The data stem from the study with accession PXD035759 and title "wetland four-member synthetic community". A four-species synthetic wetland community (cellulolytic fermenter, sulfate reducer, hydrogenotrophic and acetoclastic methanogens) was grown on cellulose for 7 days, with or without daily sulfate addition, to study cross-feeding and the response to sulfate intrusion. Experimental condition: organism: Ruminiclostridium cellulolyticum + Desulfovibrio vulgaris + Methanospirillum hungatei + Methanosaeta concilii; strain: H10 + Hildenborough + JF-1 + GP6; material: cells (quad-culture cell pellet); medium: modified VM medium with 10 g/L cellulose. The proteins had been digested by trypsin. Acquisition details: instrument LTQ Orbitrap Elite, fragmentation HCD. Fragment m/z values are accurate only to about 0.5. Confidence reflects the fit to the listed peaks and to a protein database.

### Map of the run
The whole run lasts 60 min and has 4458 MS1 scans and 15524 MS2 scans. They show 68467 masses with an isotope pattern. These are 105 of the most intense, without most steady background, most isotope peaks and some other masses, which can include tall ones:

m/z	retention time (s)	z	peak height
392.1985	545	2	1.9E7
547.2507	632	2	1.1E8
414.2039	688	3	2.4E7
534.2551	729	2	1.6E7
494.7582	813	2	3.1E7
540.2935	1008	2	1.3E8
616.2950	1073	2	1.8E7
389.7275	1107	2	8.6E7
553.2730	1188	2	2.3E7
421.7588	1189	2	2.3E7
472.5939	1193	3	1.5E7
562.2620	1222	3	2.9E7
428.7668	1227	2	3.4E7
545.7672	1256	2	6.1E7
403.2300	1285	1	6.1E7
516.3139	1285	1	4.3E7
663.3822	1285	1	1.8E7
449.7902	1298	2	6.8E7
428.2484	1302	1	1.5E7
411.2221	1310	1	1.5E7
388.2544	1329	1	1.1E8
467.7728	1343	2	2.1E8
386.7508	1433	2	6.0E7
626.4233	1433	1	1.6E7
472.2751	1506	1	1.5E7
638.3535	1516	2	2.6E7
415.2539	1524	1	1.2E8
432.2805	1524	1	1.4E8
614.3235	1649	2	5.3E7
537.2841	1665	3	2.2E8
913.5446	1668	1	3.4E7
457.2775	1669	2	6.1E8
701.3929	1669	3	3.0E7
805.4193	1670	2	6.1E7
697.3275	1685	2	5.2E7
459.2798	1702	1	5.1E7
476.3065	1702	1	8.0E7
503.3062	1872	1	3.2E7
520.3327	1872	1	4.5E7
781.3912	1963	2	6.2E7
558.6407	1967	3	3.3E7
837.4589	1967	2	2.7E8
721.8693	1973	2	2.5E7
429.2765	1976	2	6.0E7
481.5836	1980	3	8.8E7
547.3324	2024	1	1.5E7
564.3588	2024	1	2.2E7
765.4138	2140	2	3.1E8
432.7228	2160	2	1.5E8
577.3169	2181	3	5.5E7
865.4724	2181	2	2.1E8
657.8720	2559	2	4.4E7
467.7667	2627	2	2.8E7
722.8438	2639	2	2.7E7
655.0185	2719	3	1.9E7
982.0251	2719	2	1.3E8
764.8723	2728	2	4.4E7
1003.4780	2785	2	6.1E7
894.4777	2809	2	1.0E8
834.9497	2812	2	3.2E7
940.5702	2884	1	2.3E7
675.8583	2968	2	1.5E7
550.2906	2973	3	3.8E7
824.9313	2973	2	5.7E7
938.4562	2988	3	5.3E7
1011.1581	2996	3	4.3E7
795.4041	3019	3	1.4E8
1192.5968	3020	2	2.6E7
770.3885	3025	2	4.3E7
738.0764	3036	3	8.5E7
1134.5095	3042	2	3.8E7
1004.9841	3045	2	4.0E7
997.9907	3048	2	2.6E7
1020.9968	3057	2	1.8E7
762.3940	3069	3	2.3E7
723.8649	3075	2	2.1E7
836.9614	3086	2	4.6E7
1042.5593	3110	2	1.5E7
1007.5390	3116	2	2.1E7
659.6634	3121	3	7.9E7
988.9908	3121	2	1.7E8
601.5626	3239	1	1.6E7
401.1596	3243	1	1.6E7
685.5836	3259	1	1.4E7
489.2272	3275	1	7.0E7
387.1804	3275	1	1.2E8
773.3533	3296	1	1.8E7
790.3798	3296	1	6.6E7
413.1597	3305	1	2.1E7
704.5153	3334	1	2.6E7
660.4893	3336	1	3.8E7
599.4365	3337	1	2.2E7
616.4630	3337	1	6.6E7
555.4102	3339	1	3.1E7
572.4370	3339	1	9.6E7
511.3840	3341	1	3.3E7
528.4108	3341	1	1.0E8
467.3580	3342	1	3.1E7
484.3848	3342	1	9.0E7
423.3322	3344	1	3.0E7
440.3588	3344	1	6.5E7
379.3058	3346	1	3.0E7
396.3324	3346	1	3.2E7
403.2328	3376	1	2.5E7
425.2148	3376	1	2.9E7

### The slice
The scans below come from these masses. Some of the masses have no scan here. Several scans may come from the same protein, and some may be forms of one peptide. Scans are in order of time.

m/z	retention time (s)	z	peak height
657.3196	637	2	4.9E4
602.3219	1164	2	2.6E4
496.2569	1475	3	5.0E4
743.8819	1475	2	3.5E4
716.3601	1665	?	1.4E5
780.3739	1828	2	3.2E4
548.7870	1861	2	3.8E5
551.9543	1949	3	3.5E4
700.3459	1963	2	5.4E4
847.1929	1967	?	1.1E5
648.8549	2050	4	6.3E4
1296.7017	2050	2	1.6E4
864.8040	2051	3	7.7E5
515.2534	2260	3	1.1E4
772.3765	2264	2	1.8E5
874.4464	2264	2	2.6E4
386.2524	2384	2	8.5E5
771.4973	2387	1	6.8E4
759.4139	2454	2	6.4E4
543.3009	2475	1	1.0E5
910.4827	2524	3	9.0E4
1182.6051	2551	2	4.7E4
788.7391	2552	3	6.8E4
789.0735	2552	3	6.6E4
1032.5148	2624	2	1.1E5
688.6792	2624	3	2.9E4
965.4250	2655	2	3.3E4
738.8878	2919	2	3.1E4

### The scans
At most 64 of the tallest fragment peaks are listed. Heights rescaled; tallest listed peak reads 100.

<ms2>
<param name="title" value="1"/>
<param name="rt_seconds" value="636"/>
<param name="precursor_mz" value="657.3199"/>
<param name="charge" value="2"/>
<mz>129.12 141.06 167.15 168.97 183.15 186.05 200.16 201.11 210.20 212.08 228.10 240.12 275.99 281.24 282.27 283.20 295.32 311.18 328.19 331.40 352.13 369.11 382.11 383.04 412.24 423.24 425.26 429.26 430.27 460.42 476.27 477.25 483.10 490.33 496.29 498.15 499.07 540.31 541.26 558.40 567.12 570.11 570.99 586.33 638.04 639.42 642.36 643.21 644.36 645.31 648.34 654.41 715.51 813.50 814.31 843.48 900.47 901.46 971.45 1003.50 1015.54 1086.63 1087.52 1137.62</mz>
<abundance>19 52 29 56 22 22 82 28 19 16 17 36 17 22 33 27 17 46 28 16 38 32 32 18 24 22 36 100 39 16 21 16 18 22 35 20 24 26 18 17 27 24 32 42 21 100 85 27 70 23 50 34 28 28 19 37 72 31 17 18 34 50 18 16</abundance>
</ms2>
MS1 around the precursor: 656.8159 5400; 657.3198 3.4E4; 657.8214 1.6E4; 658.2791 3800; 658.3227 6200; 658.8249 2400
Annotated peaks:
y(1)-H2O	129.12
a(2)	200.16
b(2)-H2O	210.20
b(2)	228.10
b(3)-H2O	281.24
b(3)-NH3	282.27
y(6)²⁺	328.19
y(4)-H2O	412.24
b(5)-H2O	483.10
b(6)-H2O or y(5)-H2O	540.31
y(5) or b(6)	558.40
parent-H2O²⁺	648.34
y(8)	813.50
y(8) 13C	814.31
y(10)	1015.54
y(11)	1086.63
y(11) 13C	1087.52
Leading candidate: QVASDGTPQPN(+0.98)AK, probability 60%; QVASDGTPQ(+0.98)PNAK, probability 30%
Localization is not certain.
Source protein: Peptidase S74 domain-containing protein (Ccel_1519, B8I245)

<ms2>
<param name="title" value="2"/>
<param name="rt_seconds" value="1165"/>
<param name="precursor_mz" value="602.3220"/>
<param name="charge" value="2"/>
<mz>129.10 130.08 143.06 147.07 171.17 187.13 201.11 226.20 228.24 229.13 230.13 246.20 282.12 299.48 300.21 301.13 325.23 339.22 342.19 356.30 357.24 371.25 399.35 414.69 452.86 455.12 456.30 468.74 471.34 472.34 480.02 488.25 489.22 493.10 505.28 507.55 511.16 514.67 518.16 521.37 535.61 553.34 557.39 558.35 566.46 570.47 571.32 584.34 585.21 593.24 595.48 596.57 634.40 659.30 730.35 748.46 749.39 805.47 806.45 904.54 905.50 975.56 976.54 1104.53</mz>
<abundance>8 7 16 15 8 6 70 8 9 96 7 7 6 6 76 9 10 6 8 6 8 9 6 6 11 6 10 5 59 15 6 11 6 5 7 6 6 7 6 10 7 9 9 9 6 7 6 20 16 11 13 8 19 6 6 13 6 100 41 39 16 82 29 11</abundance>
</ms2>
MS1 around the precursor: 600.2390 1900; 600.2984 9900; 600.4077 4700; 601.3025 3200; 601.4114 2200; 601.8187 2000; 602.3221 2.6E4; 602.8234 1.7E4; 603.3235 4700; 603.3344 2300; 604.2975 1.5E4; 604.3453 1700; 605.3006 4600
Annotated peaks:
y(1)-H2O	129.10
y(1)	147.07
a(2)	201.11
y(2)-H2O	228.24
b(2)	229.13
y(2)	246.20
b(3)-H2O	282.12
b(3)	300.21
y(3)-H2O	356.30
y(3)-NH3	357.24
a(4)	371.25
b(4)	399.35
y(8)²⁺	452.86
b(5)	456.30
y(4)	471.34
y(4) 13C	472.34
y(9)²⁺	488.25
b(6)-NH3	553.34
b(6)	570.47
parent-H2O²⁺	593.24
y(5)	634.40
y(6)	748.46
y(6) 13C	749.39
y(7)	805.47
y(7) 13C	806.45
y(8)	904.54
y(8) 13C	905.50
y(9)	975.56
y(9) 13C	976.54
y(10)	1104.53
Leading candidate: VEAVGNYPQVK, probability 99%
Source protein: Peptidase S74 domain-containing protein (Ccel_1519, B8I245)

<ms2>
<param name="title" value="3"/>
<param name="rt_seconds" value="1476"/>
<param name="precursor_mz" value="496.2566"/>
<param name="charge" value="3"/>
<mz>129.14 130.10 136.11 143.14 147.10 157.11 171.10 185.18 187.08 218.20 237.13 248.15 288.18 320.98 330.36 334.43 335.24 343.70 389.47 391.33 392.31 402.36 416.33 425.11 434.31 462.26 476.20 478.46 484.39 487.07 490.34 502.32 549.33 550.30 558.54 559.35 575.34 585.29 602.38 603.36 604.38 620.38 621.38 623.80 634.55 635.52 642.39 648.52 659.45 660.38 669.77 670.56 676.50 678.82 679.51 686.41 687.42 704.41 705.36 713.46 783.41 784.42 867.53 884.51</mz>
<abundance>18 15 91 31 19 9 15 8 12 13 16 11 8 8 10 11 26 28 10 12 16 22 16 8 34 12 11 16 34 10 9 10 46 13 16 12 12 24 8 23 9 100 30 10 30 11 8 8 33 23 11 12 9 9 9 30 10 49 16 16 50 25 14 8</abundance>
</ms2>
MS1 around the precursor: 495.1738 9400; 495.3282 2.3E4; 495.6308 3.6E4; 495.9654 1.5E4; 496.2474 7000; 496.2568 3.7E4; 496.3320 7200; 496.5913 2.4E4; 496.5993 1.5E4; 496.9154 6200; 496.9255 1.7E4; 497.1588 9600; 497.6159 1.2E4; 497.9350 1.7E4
Annotated peaks:
y(1)-H2O	129.14
imm. Y	136.11
y(1)	147.10
y(2)	248.15
b(2)	288.18
y(3)	335.24
y(7)²⁺	392.31
y(4)-H2O	416.33
b(7)-H2O²⁺	425.11
y(4)	434.31
b(4)-H2O or y(9)-H2O²⁺	484.39
parent-H2O³⁺	490.34
b(4)	502.32
y(5)	549.33
y(5) 13C	550.30
a(5)	575.34
y(6)-H2O	602.38
b(5)	603.36
b(5) 13C	604.38
y(6) or b(11)²⁺	620.38
b(6)-H2O	686.41
b(6)-H2O 13C	687.42
b(6)	704.41
b(6) 13C	705.36
y(7)	783.41
y(7) 13C	784.42
b(7)	867.53
y(8)	884.51
Leading candidate: MRLTTTYADVSTK, probability 99%
Source protein: Peptidase S74 domain-containing protein (Ccel_1519, B8I245)

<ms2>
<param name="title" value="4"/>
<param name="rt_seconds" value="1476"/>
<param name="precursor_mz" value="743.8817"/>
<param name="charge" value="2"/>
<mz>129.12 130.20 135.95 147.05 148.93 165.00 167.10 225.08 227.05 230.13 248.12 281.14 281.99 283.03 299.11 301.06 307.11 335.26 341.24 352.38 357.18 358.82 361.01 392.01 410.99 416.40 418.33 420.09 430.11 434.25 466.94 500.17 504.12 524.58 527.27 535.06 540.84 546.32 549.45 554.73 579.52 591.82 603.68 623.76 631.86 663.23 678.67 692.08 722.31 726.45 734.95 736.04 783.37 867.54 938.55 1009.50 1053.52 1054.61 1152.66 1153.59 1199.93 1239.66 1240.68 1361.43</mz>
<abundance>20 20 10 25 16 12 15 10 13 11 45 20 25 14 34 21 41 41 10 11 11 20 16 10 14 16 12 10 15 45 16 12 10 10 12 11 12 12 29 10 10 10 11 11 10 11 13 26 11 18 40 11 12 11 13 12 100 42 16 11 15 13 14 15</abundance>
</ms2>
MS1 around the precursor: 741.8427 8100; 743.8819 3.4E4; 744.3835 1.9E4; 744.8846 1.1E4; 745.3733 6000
Same neutral mass as scan 3, in a different charge state and at about the same time. The peaks in common include that scan's b(7), y(1), y(2), y(3), y(4), y(5) and y(7).
Annotated peaks:
y(1)-H2O	129.12
y(1)-NH3	130.20
imm. Y	135.95
y(1)	147.05
y(2)-H2O	230.13
y(2)	248.12
y(3)	335.26
y(4)	434.25
y(5)	549.45
y(12)²⁺	678.67
parent-H2O²⁺	734.95
y(7)	783.37
b(7)	867.54
b(8)	938.55
b(9)	1053.52
b(9) 13C	1054.61
b(10)	1152.66
b(10) 13C	1153.59
b(11)	1239.66
Leading candidate: MRLTTTYADVSTK, probability 99%
Source protein: Peptidase S74 domain-containing protein (Ccel_1519, B8I245)

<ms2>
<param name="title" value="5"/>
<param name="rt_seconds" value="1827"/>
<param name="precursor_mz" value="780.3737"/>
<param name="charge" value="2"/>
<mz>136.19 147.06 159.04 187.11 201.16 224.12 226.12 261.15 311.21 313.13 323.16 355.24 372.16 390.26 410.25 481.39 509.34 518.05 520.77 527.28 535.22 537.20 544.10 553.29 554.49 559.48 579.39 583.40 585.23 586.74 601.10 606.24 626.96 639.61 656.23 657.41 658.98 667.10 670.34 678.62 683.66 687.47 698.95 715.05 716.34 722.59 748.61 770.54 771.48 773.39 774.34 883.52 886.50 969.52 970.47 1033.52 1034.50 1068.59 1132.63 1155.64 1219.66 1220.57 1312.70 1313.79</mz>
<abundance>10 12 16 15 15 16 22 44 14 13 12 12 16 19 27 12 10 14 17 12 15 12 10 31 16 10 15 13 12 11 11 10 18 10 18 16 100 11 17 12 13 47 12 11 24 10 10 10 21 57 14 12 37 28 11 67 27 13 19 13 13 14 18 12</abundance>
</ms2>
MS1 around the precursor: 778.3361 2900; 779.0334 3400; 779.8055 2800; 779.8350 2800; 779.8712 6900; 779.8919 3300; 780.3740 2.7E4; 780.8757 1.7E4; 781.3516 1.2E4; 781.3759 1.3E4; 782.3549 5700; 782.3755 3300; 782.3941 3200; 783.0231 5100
Annotated peaks:
imm. Y	136.19
y(1)	147.06
b(2)	187.11
b(3)-H2O	226.12
y(2)	261.15
b(4)-H2O	323.16
y(3)	390.26
b(5)-H2O	410.25
b(6)-H2O	509.34
b(6)	527.28
y(4)	553.29
y(11)²⁺	658.98
y(12)²⁺	687.47
y(5)	716.34
parent-H2O²⁺	771.48
y(6)	773.39
y(6) 13C	774.34
y(7)	886.50
y(8)	1033.52
y(8) 13C	1034.50
y(9)	1132.63
y(10)	1219.66
Leading candidate: VSGPSVM(+15.99)LGYYENK, probability 99%
Source protein: AMP-dependent synthetase and ligase (Ccel_2472, B8I635)

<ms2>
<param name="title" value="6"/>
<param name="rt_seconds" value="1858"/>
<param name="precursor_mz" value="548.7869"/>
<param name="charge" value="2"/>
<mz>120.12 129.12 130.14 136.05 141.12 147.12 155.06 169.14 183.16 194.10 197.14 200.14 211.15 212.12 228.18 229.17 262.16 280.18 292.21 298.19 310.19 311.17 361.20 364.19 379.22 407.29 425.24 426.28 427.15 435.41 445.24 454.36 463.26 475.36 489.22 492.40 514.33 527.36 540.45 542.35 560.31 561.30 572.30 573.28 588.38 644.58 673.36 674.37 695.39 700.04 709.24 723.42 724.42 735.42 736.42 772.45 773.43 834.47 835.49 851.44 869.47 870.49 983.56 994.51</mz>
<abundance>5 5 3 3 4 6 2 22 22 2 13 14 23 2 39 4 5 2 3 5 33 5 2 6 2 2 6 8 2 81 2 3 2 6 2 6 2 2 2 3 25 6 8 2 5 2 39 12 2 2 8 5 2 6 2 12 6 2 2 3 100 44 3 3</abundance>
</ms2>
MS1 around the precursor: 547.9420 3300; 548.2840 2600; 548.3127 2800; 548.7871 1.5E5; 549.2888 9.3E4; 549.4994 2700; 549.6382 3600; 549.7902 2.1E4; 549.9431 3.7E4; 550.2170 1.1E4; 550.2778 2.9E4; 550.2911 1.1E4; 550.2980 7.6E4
Annotated peaks:
imm. F	120.12
y(1)-H2O	129.12
imm. Y	136.05
y(1)	147.12
a(2)	200.14
b(2)-NH3	211.15
b(2)	228.18
y(2)-H2O	292.21
y(2)	310.19
y(3)	425.24
y(7)-H2O²⁺	426.28
y(7)²⁺	435.41
y(8)²⁺	492.40
y(4)	572.30
y(4) 13C	573.28
y(5)	673.36
y(5) 13C	674.37
y(6)	772.45
y(6) 13C	773.43
y(7)-H2O	851.44
y(7)	869.47
y(7) 13C	870.49
y(8)	983.56
Leading candidate: LNPVTFDYK, probability 99%
Source protein: Peptidase S74 domain-containing protein (Ccel_1519, B8I245)

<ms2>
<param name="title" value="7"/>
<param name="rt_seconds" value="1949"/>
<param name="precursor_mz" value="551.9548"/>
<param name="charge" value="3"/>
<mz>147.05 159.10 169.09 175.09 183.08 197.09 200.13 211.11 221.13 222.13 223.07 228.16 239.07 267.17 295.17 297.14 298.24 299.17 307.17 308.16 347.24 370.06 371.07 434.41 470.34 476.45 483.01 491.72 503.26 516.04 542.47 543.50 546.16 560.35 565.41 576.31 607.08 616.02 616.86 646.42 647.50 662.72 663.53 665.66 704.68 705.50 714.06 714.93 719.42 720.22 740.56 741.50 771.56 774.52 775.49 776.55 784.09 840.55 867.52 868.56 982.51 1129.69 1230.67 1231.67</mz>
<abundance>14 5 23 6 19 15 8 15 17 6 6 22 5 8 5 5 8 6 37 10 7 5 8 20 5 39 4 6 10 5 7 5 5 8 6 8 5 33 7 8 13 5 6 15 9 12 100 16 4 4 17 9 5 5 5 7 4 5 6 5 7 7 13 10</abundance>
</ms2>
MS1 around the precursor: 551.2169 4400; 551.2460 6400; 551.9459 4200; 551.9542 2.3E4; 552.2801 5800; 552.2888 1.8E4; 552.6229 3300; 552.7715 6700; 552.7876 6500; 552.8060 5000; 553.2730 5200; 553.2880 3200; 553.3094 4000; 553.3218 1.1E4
Compared with scan 6, this peptide measures about 557.28 Da heavier. The peaks in common include scan 6's b(2) and y(1). Shifted by that mass, divided by the ion's charge: scan 6's y(2) to 867.52 (y(7) here), y(3) to 982.51 (y(8) here), y(4) to 1129.69 (y(9) here), y(5) to 1230.67 (y(10) here), y(7)²⁺ to 714.06 (y(12)²⁺ here).
Annotated peaks:
y(1)	147.05
a(2)	200.13
b(2)-NH3	211.11
b(2)	228.16
a(3)	297.14
b(3)-H2O	307.17
y(3)	347.24
y(7)²⁺	434.41
y(8)²⁺	491.72
parent-H2O³⁺	546.16
y(9)²⁺	565.41
y(5)	576.31
y(10)²⁺	616.02
y(11)²⁺	665.66
y(12)²⁺	714.06
y(7)	867.52
y(8)	982.51
y(9)	1129.69
y(10)	1230.67
y(10) 13C	1231.67
Leading candidate: LNPVTFDYKNDSLK, probability 99%
Source protein: Peptidase S74 domain-containing protein (Ccel_1519, B8I245)

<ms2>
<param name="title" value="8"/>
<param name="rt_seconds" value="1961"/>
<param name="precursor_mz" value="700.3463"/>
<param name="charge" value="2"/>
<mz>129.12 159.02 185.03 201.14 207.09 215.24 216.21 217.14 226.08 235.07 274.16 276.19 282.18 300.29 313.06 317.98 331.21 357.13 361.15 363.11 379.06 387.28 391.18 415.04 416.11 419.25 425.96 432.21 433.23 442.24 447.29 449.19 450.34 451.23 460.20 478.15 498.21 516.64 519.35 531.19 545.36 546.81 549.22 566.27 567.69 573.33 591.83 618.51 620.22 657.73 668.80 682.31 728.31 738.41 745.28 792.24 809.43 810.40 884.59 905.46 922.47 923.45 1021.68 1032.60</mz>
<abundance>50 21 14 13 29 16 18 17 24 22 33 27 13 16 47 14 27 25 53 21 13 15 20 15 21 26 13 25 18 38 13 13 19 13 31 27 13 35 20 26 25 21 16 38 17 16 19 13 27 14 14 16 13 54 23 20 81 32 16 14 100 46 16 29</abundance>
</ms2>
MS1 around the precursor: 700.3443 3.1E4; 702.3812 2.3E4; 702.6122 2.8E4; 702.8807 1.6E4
Annotated peaks:
a(2)	207.09
b(2)	235.07
b(3)-H2O	274.16
b(4)-H2O	361.15
b(4)	379.06
y(4)	419.25
a(5)	450.34
b(5)-H2O	460.20
b(5)	478.15
y(5)	566.27
b(6)-H2O	573.33
y(7)	738.41
y(8)	809.43
y(8) 13C	810.40
y(9)-NH3	905.46
y(9)	922.47
y(9) 13C	923.45
y(10)	1021.68
Leading candidate: FSGSVIAGDFKTNG, probability 99%
Source protein: Peptidase S74 domain-containing protein (Ccel_1519, B8I245)

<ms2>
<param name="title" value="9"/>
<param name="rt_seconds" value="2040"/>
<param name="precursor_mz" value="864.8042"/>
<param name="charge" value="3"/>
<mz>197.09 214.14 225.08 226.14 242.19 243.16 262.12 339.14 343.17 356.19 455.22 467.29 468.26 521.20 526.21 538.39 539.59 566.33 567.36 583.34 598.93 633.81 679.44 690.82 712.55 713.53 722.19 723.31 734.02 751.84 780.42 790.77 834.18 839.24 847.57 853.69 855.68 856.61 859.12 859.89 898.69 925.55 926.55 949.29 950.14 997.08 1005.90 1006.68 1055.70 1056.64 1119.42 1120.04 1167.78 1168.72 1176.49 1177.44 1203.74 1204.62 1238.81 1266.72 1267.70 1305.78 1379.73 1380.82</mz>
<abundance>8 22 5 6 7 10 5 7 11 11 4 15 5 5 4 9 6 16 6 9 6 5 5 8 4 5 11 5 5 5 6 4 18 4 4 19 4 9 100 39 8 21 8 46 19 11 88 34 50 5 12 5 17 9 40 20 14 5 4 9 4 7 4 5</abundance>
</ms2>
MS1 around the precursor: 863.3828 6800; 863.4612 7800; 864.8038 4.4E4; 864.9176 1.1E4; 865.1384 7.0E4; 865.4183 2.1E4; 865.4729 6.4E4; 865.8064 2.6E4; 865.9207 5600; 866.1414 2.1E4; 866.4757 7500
Annotated peaks:
a(2)	214.14
b(2)-NH3	225.08
b(2)	242.19
b(3)-NH3	339.14
y(3)	343.17
b(3)	356.19
b(4)-NH3	467.29
b(4)-NH3 13C	468.26
b(5)-NH3	566.33
b(5)-NH3 13C	567.36
b(5)	583.34
y(12)²⁺	633.81
b(6)-NH3	679.44
b(7)-NH3	780.42
y(15)²⁺	790.77
y(16)²⁺	834.18
parent-H2O³⁺	859.12
y(17)²⁺	898.69
y(9)	925.55
y(18)²⁺	949.29
y(19)²⁺	1005.90
y(21)²⁺	1119.42
y(11)	1167.78
y(11) 13C	1168.72
y(22)²⁺	1176.49
y(12)	1266.72
y(12) 13C	1267.70
y(13)	1379.73
Leading candidate: QINQVITESTVIVNKPDNGQAPVK, probability 99%
Source protein: Peptidase S74 domain-containing protein (Ccel_1519, B8I245)

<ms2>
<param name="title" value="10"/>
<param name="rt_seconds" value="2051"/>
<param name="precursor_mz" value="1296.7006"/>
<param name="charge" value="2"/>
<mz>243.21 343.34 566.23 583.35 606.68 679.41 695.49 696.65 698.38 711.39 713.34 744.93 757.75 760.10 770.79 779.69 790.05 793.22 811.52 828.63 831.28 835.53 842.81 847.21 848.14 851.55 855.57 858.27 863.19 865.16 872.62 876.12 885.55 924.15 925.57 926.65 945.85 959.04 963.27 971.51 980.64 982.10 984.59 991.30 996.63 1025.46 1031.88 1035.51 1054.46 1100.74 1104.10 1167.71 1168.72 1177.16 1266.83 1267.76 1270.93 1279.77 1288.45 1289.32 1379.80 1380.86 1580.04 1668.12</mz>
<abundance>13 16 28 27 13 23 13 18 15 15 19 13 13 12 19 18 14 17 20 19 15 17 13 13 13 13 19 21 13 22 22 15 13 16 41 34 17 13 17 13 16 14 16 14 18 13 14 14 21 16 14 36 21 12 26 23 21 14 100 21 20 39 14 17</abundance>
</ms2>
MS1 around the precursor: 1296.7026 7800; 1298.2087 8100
Same neutral mass as scan 9, at another charge and at about the same time. The peaks in common include scan 9's b(5), y(3), y(9), y(11), y(12) and y(13).
Annotated peaks:
y(3)	343.34
b(5)-NH3	566.23
b(5)	583.35
b(6)-NH3	679.41
y(7)-H2O	695.49
b(6)	696.65
y(7)	713.34
b(7)-H2O	779.69
y(8)-NH3	811.52
y(8)	828.63
y(9)	925.57
b(9)-NH3	996.63
y(11)	1167.71
y(11) 13C	1168.72
y(12)	1266.83
y(12) 13C	1267.76
y(13)	1379.80
y(15)	1580.04
b(15)	1668.12
Leading candidate: QINQVITESTVIVNKPDNGQAPVK, probability 90%
Source protein: Peptidase S74 domain-containing protein (Ccel_1519, B8I245)

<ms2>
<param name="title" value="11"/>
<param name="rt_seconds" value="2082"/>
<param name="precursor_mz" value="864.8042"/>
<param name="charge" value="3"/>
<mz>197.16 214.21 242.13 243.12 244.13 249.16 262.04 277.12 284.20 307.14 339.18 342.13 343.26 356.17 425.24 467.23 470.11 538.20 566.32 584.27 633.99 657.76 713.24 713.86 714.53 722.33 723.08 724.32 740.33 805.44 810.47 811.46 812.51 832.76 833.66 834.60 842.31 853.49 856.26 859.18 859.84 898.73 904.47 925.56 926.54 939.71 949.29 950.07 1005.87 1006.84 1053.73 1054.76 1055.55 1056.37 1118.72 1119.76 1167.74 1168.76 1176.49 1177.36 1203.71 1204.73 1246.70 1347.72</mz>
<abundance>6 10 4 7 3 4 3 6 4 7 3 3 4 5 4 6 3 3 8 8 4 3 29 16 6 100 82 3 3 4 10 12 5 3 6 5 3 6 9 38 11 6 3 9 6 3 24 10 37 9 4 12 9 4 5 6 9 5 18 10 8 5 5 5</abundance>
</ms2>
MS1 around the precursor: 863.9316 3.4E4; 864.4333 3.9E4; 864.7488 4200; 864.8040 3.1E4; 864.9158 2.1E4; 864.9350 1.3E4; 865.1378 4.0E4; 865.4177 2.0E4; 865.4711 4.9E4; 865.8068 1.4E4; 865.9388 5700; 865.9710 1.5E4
Same precursor as scan 9. The peaks in common include that scan's b(3), y(3), y(9), y(11), y(12)²⁺, y(18)²⁺, y(19)²⁺ and y(22)²⁺.
Annotated peaks:
a(2)	214.21
b(2)	242.13
b(3)-NH3	339.18
y(3)	343.26
b(3)	356.17
b(4)-NH3	467.23
b(5)-NH3	566.32
y(12)²⁺	633.99
b(13)²⁺	713.86
y(8)-H2O	810.47
y(8)-NH3	811.46
y(8)-NH3 13C	812.51
parent-H2O³⁺	859.18
y(9)	925.56
y(18)²⁺	949.29
y(19)²⁺	1005.87
y(10)	1053.73
y(11)	1167.74
y(11) 13C	1168.76
y(22)²⁺	1176.49
Leading candidate: QINQVITESTVIVNKPDNGQAPVK, probability 99%
Source protein: Peptidase S74 domain-containing protein (Ccel_1519, B8I245)

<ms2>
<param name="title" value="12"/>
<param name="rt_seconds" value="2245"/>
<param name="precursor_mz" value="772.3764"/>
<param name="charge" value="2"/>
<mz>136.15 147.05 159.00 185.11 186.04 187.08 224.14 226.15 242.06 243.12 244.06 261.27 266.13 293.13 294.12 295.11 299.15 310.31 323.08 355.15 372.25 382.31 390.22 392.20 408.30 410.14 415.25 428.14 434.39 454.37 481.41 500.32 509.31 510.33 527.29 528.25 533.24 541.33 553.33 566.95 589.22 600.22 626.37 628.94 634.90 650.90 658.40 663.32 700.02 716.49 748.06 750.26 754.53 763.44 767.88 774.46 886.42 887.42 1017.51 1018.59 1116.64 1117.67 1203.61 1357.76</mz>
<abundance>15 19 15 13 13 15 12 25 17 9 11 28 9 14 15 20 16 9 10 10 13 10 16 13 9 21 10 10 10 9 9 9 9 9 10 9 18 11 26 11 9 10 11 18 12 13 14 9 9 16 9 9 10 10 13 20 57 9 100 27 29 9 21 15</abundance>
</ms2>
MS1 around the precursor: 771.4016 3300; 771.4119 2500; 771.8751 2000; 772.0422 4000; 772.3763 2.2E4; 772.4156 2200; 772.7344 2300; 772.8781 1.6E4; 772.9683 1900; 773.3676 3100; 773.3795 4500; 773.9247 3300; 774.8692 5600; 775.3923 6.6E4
Compared with scan 5, this peptide measures about 15.99 Da lighter. Shared peaks include scan 5's b(2), b(6), y(1), y(2), y(3), y(4), y(5) and y(7). Moved by the same mass, divided by the ion's charge: scan 5's y(8) to 1017.51, y(9) to 1116.64, y(10) to 1203.61, y(11)²⁺ to 650.90.
Annotated peaks:
imm. Y	136.15
y(1)	147.05
b(2)	187.08
b(3)-H2O	226.15
b(3)	244.06
y(2)	261.27
b(4)-H2O	323.08
y(3)-H2O	372.25
y(3)	390.22
b(5)-H2O	410.14
b(5)	428.14
b(6)-H2O or y(8)²⁺	509.31
b(6)	527.29
y(4)	553.33
y(11)²⁺	650.90
b(7)	658.40
y(5)	716.49
parent-H2O²⁺	763.44
y(7)	886.42
y(7) 13C	887.42
y(8)	1017.51
y(8) 13C	1018.59
y(9)	1116.64
y(9) 13C	1117.67
y(10)	1203.61
y(12)	1357.76
Leading candidate: VSGPSVMLGYYENK, probability 99%
Source protein: AMP-dependent synthetase and ligase (Ccel_2472, B8I635)

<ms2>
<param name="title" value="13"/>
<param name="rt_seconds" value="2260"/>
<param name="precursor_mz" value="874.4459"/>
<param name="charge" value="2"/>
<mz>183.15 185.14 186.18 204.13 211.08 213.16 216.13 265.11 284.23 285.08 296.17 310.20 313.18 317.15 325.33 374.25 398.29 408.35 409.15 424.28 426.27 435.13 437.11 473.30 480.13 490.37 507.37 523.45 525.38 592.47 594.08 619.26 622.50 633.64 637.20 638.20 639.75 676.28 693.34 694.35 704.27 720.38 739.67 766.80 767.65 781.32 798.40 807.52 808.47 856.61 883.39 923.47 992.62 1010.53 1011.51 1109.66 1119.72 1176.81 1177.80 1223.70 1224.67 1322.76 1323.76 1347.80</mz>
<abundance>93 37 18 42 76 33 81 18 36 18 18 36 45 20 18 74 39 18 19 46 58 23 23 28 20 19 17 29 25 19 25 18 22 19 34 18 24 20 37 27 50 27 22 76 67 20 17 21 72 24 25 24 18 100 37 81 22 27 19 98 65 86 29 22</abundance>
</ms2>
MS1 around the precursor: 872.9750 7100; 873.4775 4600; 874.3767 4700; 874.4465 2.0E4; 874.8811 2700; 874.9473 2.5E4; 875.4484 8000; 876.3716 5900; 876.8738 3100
Annotated peaks:
y(2)	204.13
b(2)	216.13
b(3)-NH3	296.17
b(3)	313.18
y(3)	317.15
y(4)	374.25
a(4)	398.29
b(4)-H2O	408.35
b(4)-NH3	409.15
b(4)	426.27
y(5)	473.30
b(5)-H2O	507.37
b(5)	525.38
b(6)-NH3	622.50
y(7)	693.34
b(7)-H2O	720.38
y(15)²⁺	766.80
b(8)-H2O	807.52
y(8)	808.47
y(9)	923.47
y(10)	1010.53
y(10) 13C	1011.51
y(11)	1109.66
y(12)	1223.70
y(12) 13C	1224.67
y(13)	1322.76
y(13) 13C	1323.76
Leading candidate: TNPIVNVSDDGYVGIGK, probability 99%
Source protein: Peptidase S74 domain-containing protein (Ccel_1519, B8I245)

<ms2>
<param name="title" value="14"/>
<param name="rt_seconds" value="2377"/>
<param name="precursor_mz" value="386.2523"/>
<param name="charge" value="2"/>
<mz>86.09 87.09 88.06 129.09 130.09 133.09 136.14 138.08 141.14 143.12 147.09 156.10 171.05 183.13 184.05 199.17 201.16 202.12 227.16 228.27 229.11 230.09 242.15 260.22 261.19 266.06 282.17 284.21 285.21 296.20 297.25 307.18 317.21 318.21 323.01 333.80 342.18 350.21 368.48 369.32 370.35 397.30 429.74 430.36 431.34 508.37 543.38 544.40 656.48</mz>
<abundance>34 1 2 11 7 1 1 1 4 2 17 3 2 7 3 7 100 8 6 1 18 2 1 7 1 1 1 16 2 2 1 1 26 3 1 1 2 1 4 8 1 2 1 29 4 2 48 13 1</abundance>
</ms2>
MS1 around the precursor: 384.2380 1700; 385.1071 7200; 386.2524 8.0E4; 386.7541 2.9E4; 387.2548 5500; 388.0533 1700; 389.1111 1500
Annotated peaks:
imm. L/I	86.09
a(1)	88.06
y(1)-H2O	129.09
y(1)	147.09
a(2)	201.16
b(2)	229.11
y(2)	260.22
y(3)	317.21
b(3)	342.18
y(4)	430.36
y(4) 13C	431.34
y(5)	543.38
y(5) 13C	544.40
Leading candidate: DLLLGLK, probability 85%; other, probability 15%

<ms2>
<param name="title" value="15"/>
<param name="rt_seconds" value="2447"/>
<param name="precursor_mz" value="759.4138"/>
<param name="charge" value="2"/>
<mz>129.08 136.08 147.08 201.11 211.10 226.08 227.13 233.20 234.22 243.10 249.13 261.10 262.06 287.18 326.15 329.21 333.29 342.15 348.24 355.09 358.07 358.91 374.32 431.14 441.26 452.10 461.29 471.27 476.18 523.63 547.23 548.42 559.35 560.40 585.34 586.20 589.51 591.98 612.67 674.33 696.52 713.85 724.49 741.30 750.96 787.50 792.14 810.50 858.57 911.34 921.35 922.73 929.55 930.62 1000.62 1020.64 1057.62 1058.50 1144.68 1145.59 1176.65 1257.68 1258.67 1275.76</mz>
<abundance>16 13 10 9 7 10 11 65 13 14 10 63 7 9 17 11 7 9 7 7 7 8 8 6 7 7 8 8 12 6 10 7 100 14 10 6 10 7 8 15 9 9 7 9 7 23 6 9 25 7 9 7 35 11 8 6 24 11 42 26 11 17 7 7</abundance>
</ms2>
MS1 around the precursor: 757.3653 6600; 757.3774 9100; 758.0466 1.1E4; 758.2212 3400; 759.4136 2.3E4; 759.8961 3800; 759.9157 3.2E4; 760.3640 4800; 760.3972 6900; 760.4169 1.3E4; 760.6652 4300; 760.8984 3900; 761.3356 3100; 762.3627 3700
Annotated peaks:
y(1)-H2O	129.08
y(1)	147.08
a(2)	233.20
y(2)	234.22
b(2)-H2O	243.10
b(2)	261.10
y(3)	333.29
b(3)	374.32
b(4)	461.29
y(5)	559.35
y(5) 13C	560.40
b(6)	589.51
y(6)	674.33
y(7)	787.50
y(8)	858.57
y(9)	929.55
y(9) 13C	930.62
y(10)	1000.62
y(11)	1057.62
y(11) 13C	1058.50
y(12)	1144.68
y(12) 13C	1145.59
y(13)	1257.68
y(13) 13C	1258.67
Leading candidate: LFISGAAAIDPEVSK, probability 99%
Source protein: AMP-dependent synthetase and ligase (Ccel_2472, B8I635)

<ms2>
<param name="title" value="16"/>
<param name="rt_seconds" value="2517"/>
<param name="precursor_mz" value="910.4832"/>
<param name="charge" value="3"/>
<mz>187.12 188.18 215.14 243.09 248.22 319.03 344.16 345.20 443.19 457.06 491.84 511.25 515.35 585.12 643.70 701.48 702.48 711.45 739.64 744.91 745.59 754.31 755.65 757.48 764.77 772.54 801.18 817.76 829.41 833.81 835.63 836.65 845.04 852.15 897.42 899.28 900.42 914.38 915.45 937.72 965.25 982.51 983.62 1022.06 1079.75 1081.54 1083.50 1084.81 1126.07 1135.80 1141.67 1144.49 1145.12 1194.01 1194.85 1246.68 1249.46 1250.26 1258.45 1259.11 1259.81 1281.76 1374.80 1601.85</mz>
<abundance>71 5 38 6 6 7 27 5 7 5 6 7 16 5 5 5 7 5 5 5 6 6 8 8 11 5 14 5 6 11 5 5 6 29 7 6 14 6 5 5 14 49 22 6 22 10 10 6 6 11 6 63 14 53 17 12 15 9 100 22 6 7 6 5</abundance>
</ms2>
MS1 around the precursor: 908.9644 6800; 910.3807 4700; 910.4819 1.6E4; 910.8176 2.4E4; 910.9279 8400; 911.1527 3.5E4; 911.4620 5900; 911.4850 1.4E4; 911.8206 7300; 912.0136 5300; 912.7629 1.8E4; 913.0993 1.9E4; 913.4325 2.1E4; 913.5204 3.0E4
Annotated peaks:
a(2)	187.12
b(2)	215.14
y(2)	248.22
y(3)	319.03
b(3)	344.16
b(4)	443.19
y(9)²⁺	491.84
y(5)	515.35
y(13)²⁺	744.91
y(7)	757.48
b(7) or y(14)²⁺	801.18
y(15)²⁺	852.15
b(8)-NH3	897.42
b(8)	914.38
y(17)²⁺	965.25
y(9)	982.51
y(9) 13C	983.62
y(18)²⁺	1022.06
y(19)²⁺	1079.75
y(10)	1083.50
y(20)²⁺	1144.49
y(21)²⁺	1194.01
y(11)	1246.68
y(22)-H2O²⁺ or y(22)-NH3²⁺	1249.46
y(22)²⁺	1258.45
y(12)	1374.80
y(14)	1601.85
Leading candidate: TLEVEDNIITLNKYTPQNQPVATK, probability 99%
Source protein: Peptidase S74 domain-containing protein (Ccel_1519, B8I245)

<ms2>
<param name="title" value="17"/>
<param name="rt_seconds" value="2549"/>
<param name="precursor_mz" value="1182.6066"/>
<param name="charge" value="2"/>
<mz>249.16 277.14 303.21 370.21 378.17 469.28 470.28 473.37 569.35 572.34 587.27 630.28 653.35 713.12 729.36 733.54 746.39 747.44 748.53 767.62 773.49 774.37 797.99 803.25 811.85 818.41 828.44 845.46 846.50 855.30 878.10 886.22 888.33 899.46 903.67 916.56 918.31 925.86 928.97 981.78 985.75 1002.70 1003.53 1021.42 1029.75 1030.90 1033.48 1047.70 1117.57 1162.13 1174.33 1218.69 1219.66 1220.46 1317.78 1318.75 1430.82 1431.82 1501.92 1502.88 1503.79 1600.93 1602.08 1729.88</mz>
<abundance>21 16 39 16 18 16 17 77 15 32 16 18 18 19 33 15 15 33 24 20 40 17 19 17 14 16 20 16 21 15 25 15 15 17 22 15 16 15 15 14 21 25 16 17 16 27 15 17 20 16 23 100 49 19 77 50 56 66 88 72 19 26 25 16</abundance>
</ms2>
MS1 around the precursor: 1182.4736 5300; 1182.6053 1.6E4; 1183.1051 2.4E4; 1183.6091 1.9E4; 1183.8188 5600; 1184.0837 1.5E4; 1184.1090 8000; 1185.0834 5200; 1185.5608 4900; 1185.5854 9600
Annotated peaks:
a(2)	249.16
b(2)	277.14
y(3)	303.21
b(3)	378.17
y(5)	473.37
y(6)	572.34
b(8)-H2O	746.39
b(8)-NH3	747.44
y(8)	773.49
y(8) 13C	774.37
b(9)-H2O	845.46
b(9)-NH3	846.50
b(10)-H2O	916.56
y(10)	1002.70
y(10) 13C	1003.53
b(11)	1047.70
y(11)	1117.57
y(12)	1218.69
y(12) 13C	1219.66
y(13)	1317.78
y(13) 13C	1318.75
y(14)	1430.82
y(15)	1501.92
y(15) 13C	1502.88
y(16)	1600.93
y(16) 13C	1602.08
Leading candidate: LYTSNGGAVALVTDNDSNVGIGVK, probability 99%
Source protein: Peptidase S74 domain-containing protein (Ccel_1519, B8I245)

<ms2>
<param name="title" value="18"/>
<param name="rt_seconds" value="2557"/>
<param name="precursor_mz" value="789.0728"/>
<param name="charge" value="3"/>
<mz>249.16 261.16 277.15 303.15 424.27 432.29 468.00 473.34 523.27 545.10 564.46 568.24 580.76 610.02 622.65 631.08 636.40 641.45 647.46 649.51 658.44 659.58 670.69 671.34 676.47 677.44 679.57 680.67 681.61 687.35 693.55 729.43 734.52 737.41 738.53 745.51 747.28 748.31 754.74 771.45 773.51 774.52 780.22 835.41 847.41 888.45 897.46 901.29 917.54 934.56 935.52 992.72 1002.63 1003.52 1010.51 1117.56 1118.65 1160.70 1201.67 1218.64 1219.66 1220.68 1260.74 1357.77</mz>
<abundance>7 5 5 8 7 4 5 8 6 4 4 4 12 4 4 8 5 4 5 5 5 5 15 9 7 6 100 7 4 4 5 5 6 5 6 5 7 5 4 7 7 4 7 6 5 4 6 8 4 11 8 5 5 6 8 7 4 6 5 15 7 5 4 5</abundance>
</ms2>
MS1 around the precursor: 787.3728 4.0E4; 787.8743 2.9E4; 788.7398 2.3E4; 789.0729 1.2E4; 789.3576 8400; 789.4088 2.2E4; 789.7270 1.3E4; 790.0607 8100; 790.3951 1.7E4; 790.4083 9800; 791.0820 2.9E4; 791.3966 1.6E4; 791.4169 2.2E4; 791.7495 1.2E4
Annotated peaks:
a(2)	249.16
b(2)	277.15
y(3)	303.15
y(5)	473.34
y(12)²⁺	610.02
b(6)	636.40
y(8)	773.51
y(8) 13C	774.52
b(10)	934.56
b(10) 13C	935.52
y(10)	1002.63
y(11)	1117.56
y(11) 13C	1118.65
y(12)	1218.64
y(12) 13C	1219.66
Leading candidate: LYTSNGGAVALVTDNDSNVGIGVK isolated at M+1, probability 90%; LYTSN(+0.98)GGAVALVTDNDSNVGIGVK, probability 5%
The extra dalton could be deamidation or an isotope peak.
Source protein: Peptidase S74 domain-containing protein (Ccel_1519, B8I245)

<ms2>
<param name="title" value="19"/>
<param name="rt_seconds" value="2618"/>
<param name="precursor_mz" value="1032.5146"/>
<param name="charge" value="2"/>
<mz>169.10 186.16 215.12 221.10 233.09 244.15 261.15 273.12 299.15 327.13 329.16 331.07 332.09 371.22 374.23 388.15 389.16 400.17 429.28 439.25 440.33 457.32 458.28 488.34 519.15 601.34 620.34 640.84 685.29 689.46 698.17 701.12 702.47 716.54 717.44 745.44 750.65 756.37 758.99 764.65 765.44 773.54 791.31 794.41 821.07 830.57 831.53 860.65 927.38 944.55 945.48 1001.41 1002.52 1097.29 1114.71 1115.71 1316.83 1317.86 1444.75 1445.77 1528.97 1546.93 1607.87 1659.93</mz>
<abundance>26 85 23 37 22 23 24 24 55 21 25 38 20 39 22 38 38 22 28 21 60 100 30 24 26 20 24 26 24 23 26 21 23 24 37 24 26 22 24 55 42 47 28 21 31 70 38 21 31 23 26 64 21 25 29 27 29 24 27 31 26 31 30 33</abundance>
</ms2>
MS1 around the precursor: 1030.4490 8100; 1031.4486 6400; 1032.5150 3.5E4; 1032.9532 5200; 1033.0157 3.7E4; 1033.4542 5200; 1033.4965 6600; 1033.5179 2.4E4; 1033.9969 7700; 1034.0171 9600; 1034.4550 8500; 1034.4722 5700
Annotated peaks:
y(2)	221.10
b(3)-NH3	327.13
y(4)-NH3	389.16
a(4)	429.28
b(4)-H2O	439.25
b(4)-NH3	440.33
b(4)	457.32
b(4) 13C	458.28
b(11)²⁺	601.34
y(6)	620.34
a(6)	689.46
b(6)	717.44
b(14)²⁺	773.54
b(7)	830.57
b(7) 13C	831.53
b(8)	944.55
b(10)	1114.71
b(12)	1316.83
b(12) 13C	1317.86
b(13)	1444.75
y(15)	1607.87
Leading candidate: KTNLPYINGLSDQTLGQSD, probability 99%
Source protein: Peptidase S74 domain-containing protein (Ccel_1519, B8I245)

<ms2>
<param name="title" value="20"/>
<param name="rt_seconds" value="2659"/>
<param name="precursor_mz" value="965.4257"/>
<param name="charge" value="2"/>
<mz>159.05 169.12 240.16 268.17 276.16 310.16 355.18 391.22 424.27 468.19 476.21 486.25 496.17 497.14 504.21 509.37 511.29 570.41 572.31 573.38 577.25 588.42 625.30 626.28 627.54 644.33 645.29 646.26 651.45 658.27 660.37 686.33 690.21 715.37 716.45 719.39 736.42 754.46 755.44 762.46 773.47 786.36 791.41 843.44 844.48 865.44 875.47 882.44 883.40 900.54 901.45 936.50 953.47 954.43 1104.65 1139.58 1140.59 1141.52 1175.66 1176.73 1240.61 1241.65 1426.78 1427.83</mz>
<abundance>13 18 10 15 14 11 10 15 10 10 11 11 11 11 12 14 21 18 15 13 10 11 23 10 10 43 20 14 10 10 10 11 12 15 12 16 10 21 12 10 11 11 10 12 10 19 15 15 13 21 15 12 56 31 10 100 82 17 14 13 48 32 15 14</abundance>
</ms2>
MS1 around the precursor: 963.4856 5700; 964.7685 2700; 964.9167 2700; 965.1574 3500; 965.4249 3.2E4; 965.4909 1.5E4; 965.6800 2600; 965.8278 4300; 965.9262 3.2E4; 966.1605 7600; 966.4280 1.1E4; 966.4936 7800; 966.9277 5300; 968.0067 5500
Annotated peaks:
imm. W	159.05
y(2)	310.16
y(3)	424.27
a(5)	476.21
b(5)-H2O	486.25
b(5)	504.21
y(4)	511.29
y(9)²⁺	570.41
y(5)	625.30
y(5) 13C	626.28
b(6)	690.21
y(6)	754.46
y(6) 13C	755.44
b(7)-H2O	773.47
b(7)	791.41
y(7)-NH3	865.44
y(7)	882.44
y(8)	953.47
y(8) 13C	954.43
y(9)	1139.58
y(9) 13C	1140.59
y(10)	1240.61
y(10) 13C	1241.65
y(11)	1426.78
y(11) 13C	1427.83
Leading candidate: IGMSDWTWAQENSNYK, probability 99%
Source protein: Peptidase S74 domain-containing protein (Ccel_1519, B8I245)

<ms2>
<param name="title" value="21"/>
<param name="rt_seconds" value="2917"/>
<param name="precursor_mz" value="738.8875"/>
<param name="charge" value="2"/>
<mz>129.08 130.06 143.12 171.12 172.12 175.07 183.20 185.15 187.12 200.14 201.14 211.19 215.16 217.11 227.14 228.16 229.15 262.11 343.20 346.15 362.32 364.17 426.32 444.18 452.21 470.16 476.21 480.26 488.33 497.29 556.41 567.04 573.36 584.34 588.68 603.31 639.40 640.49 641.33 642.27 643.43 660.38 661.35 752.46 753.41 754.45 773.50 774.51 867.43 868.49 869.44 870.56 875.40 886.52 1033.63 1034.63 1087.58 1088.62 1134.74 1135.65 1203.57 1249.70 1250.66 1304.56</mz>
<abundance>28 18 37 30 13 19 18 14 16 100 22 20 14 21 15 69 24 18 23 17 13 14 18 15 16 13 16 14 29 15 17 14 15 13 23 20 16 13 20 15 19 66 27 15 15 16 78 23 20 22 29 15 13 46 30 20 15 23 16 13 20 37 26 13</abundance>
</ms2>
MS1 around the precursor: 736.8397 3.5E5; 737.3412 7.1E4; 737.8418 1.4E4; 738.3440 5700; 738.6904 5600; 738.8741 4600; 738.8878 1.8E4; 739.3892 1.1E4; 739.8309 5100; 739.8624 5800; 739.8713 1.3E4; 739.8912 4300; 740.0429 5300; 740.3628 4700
Annotated peaks:
y(1)-H2O	129.08
a(2)	200.14
b(2)-NH3	211.19
b(2)	228.16
b(3)	343.20
b(4)-H2O	426.32
b(4)	444.18
y(4)	488.33
b(5)-H2O	573.36
y(5)	603.31
y(6)	660.38
y(6) 13C	661.35
y(7)	773.50
y(7) 13C	774.51
y(8)-H2O	868.49
y(8)	886.52
y(9)	1033.63
y(9) 13C	1034.63
y(10)	1134.74
y(10) 13C	1135.65
y(11)	1249.70
y(11) 13C	1250.66
Leading candidate: NLDTFLLGDNNLK, probability 99%
Source protein: Cobyrinate a,c-diamide synthase (cbiA, B8I0R4)

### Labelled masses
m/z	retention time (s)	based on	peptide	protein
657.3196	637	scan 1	QVASDGTPQPN(+0.98)AK (site uncertain)	Peptidase S74 domain-containing protein (B8I245)
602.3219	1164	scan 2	VEAVGNYPQVK	Peptidase S74 domain-containing protein (B8I245)
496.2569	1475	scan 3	MRLTTTYADVSTK	Peptidase S74 domain-containing protein (B8I245)
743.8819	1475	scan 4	MRLTTTYADVSTK	Peptidase S74 domain-containing protein (B8I245)
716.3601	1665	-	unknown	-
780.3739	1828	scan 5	VSGPSVM(+15.99)LGYYENK	AMP-dependent synthetase and ligase (B8I635)
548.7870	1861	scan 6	LNPVTFDYK	Peptidase S74 domain-containing protein (B8I245)
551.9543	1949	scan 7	LNPVTFDYKNDSLK	Peptidase S74 domain-containing protein (B8I245)
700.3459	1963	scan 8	FSGSVIAGDFKTNG	Peptidase S74 domain-containing protein (B8I245)
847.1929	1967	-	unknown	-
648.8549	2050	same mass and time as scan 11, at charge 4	QINQVITESTVIVNKPDNGQAPVK	Peptidase S74 domain-containing protein (B8I245)
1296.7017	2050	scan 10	QINQVITESTVIVNKPDNGQAPVK	Peptidase S74 domain-containing protein (B8I245)
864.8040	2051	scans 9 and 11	QINQVITESTVIVNKPDNGQAPVK	Peptidase S74 domain-containing protein (B8I245)
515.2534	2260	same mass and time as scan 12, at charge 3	VSGPSVMLGYYENK	AMP-dependent synthetase and ligase (B8I635)
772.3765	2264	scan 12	VSGPSVMLGYYENK	AMP-dependent synthetase and ligase (B8I635)
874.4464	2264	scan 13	TNPIVNVSDDGYVGIGK	Peptidase S74 domain-containing protein (B8I245)
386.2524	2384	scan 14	DLLLGLK	-
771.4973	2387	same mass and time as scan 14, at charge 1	DLLLGLK	-
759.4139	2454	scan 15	LFISGAAAIDPEVSK	AMP-dependent synthetase and ligase (B8I635)
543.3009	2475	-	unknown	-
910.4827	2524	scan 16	TLEVEDNIITLNKYTPQNQPVATK	Peptidase S74 domain-containing protein (B8I245)
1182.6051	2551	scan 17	LYTSNGGAVALVTDNDSNVGIGVK	Peptidase S74 domain-containing protein (B8I245)
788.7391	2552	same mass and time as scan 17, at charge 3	LYTSNGGAVALVTDNDSNVGIGVK	Peptidase S74 domain-containing protein (B8I245)
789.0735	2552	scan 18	LYTSNGGAVALVTDNDSNVGIGVK isolated at M+1	Peptidase S74 domain-containing protein (B8I245)
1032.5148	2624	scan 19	KTNLPYINGLSDQTLGQSD	Peptidase S74 domain-containing protein (B8I245)
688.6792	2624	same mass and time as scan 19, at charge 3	KTNLPYINGLSDQTLGQSD	Peptidase S74 domain-containing protein (B8I245)
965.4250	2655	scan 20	IGMSDWTWAQENSNYK	Peptidase S74 domain-containing protein (B8I245)
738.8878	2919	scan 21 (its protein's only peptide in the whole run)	NLDTFLLGDNNLK	cbiA (rests on one peptide)

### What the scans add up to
- Scans 1, 2, 3, 4, 6, 7, 8, 9, 10, 11, 13, 16, 17, 18, 19 and 20: 12 peptides of Peptidase S74 domain-containing protein (Ccel_1519, B8I245). These scans cover residues 50-60, 204-222, 233-246, 532-555, 999-1014, 1161-1173, 1205-1228, 1398-1421, 1540-1552, 1763-1779 and 1834-1847 of its 1910 residues.
- Scans 5, 12 and 15: 2 peptides of AMP-dependent synthetase and ligase (Ccel_2472, B8I635). These scans cover residues 337-351 and 410-423 of its 570 residues.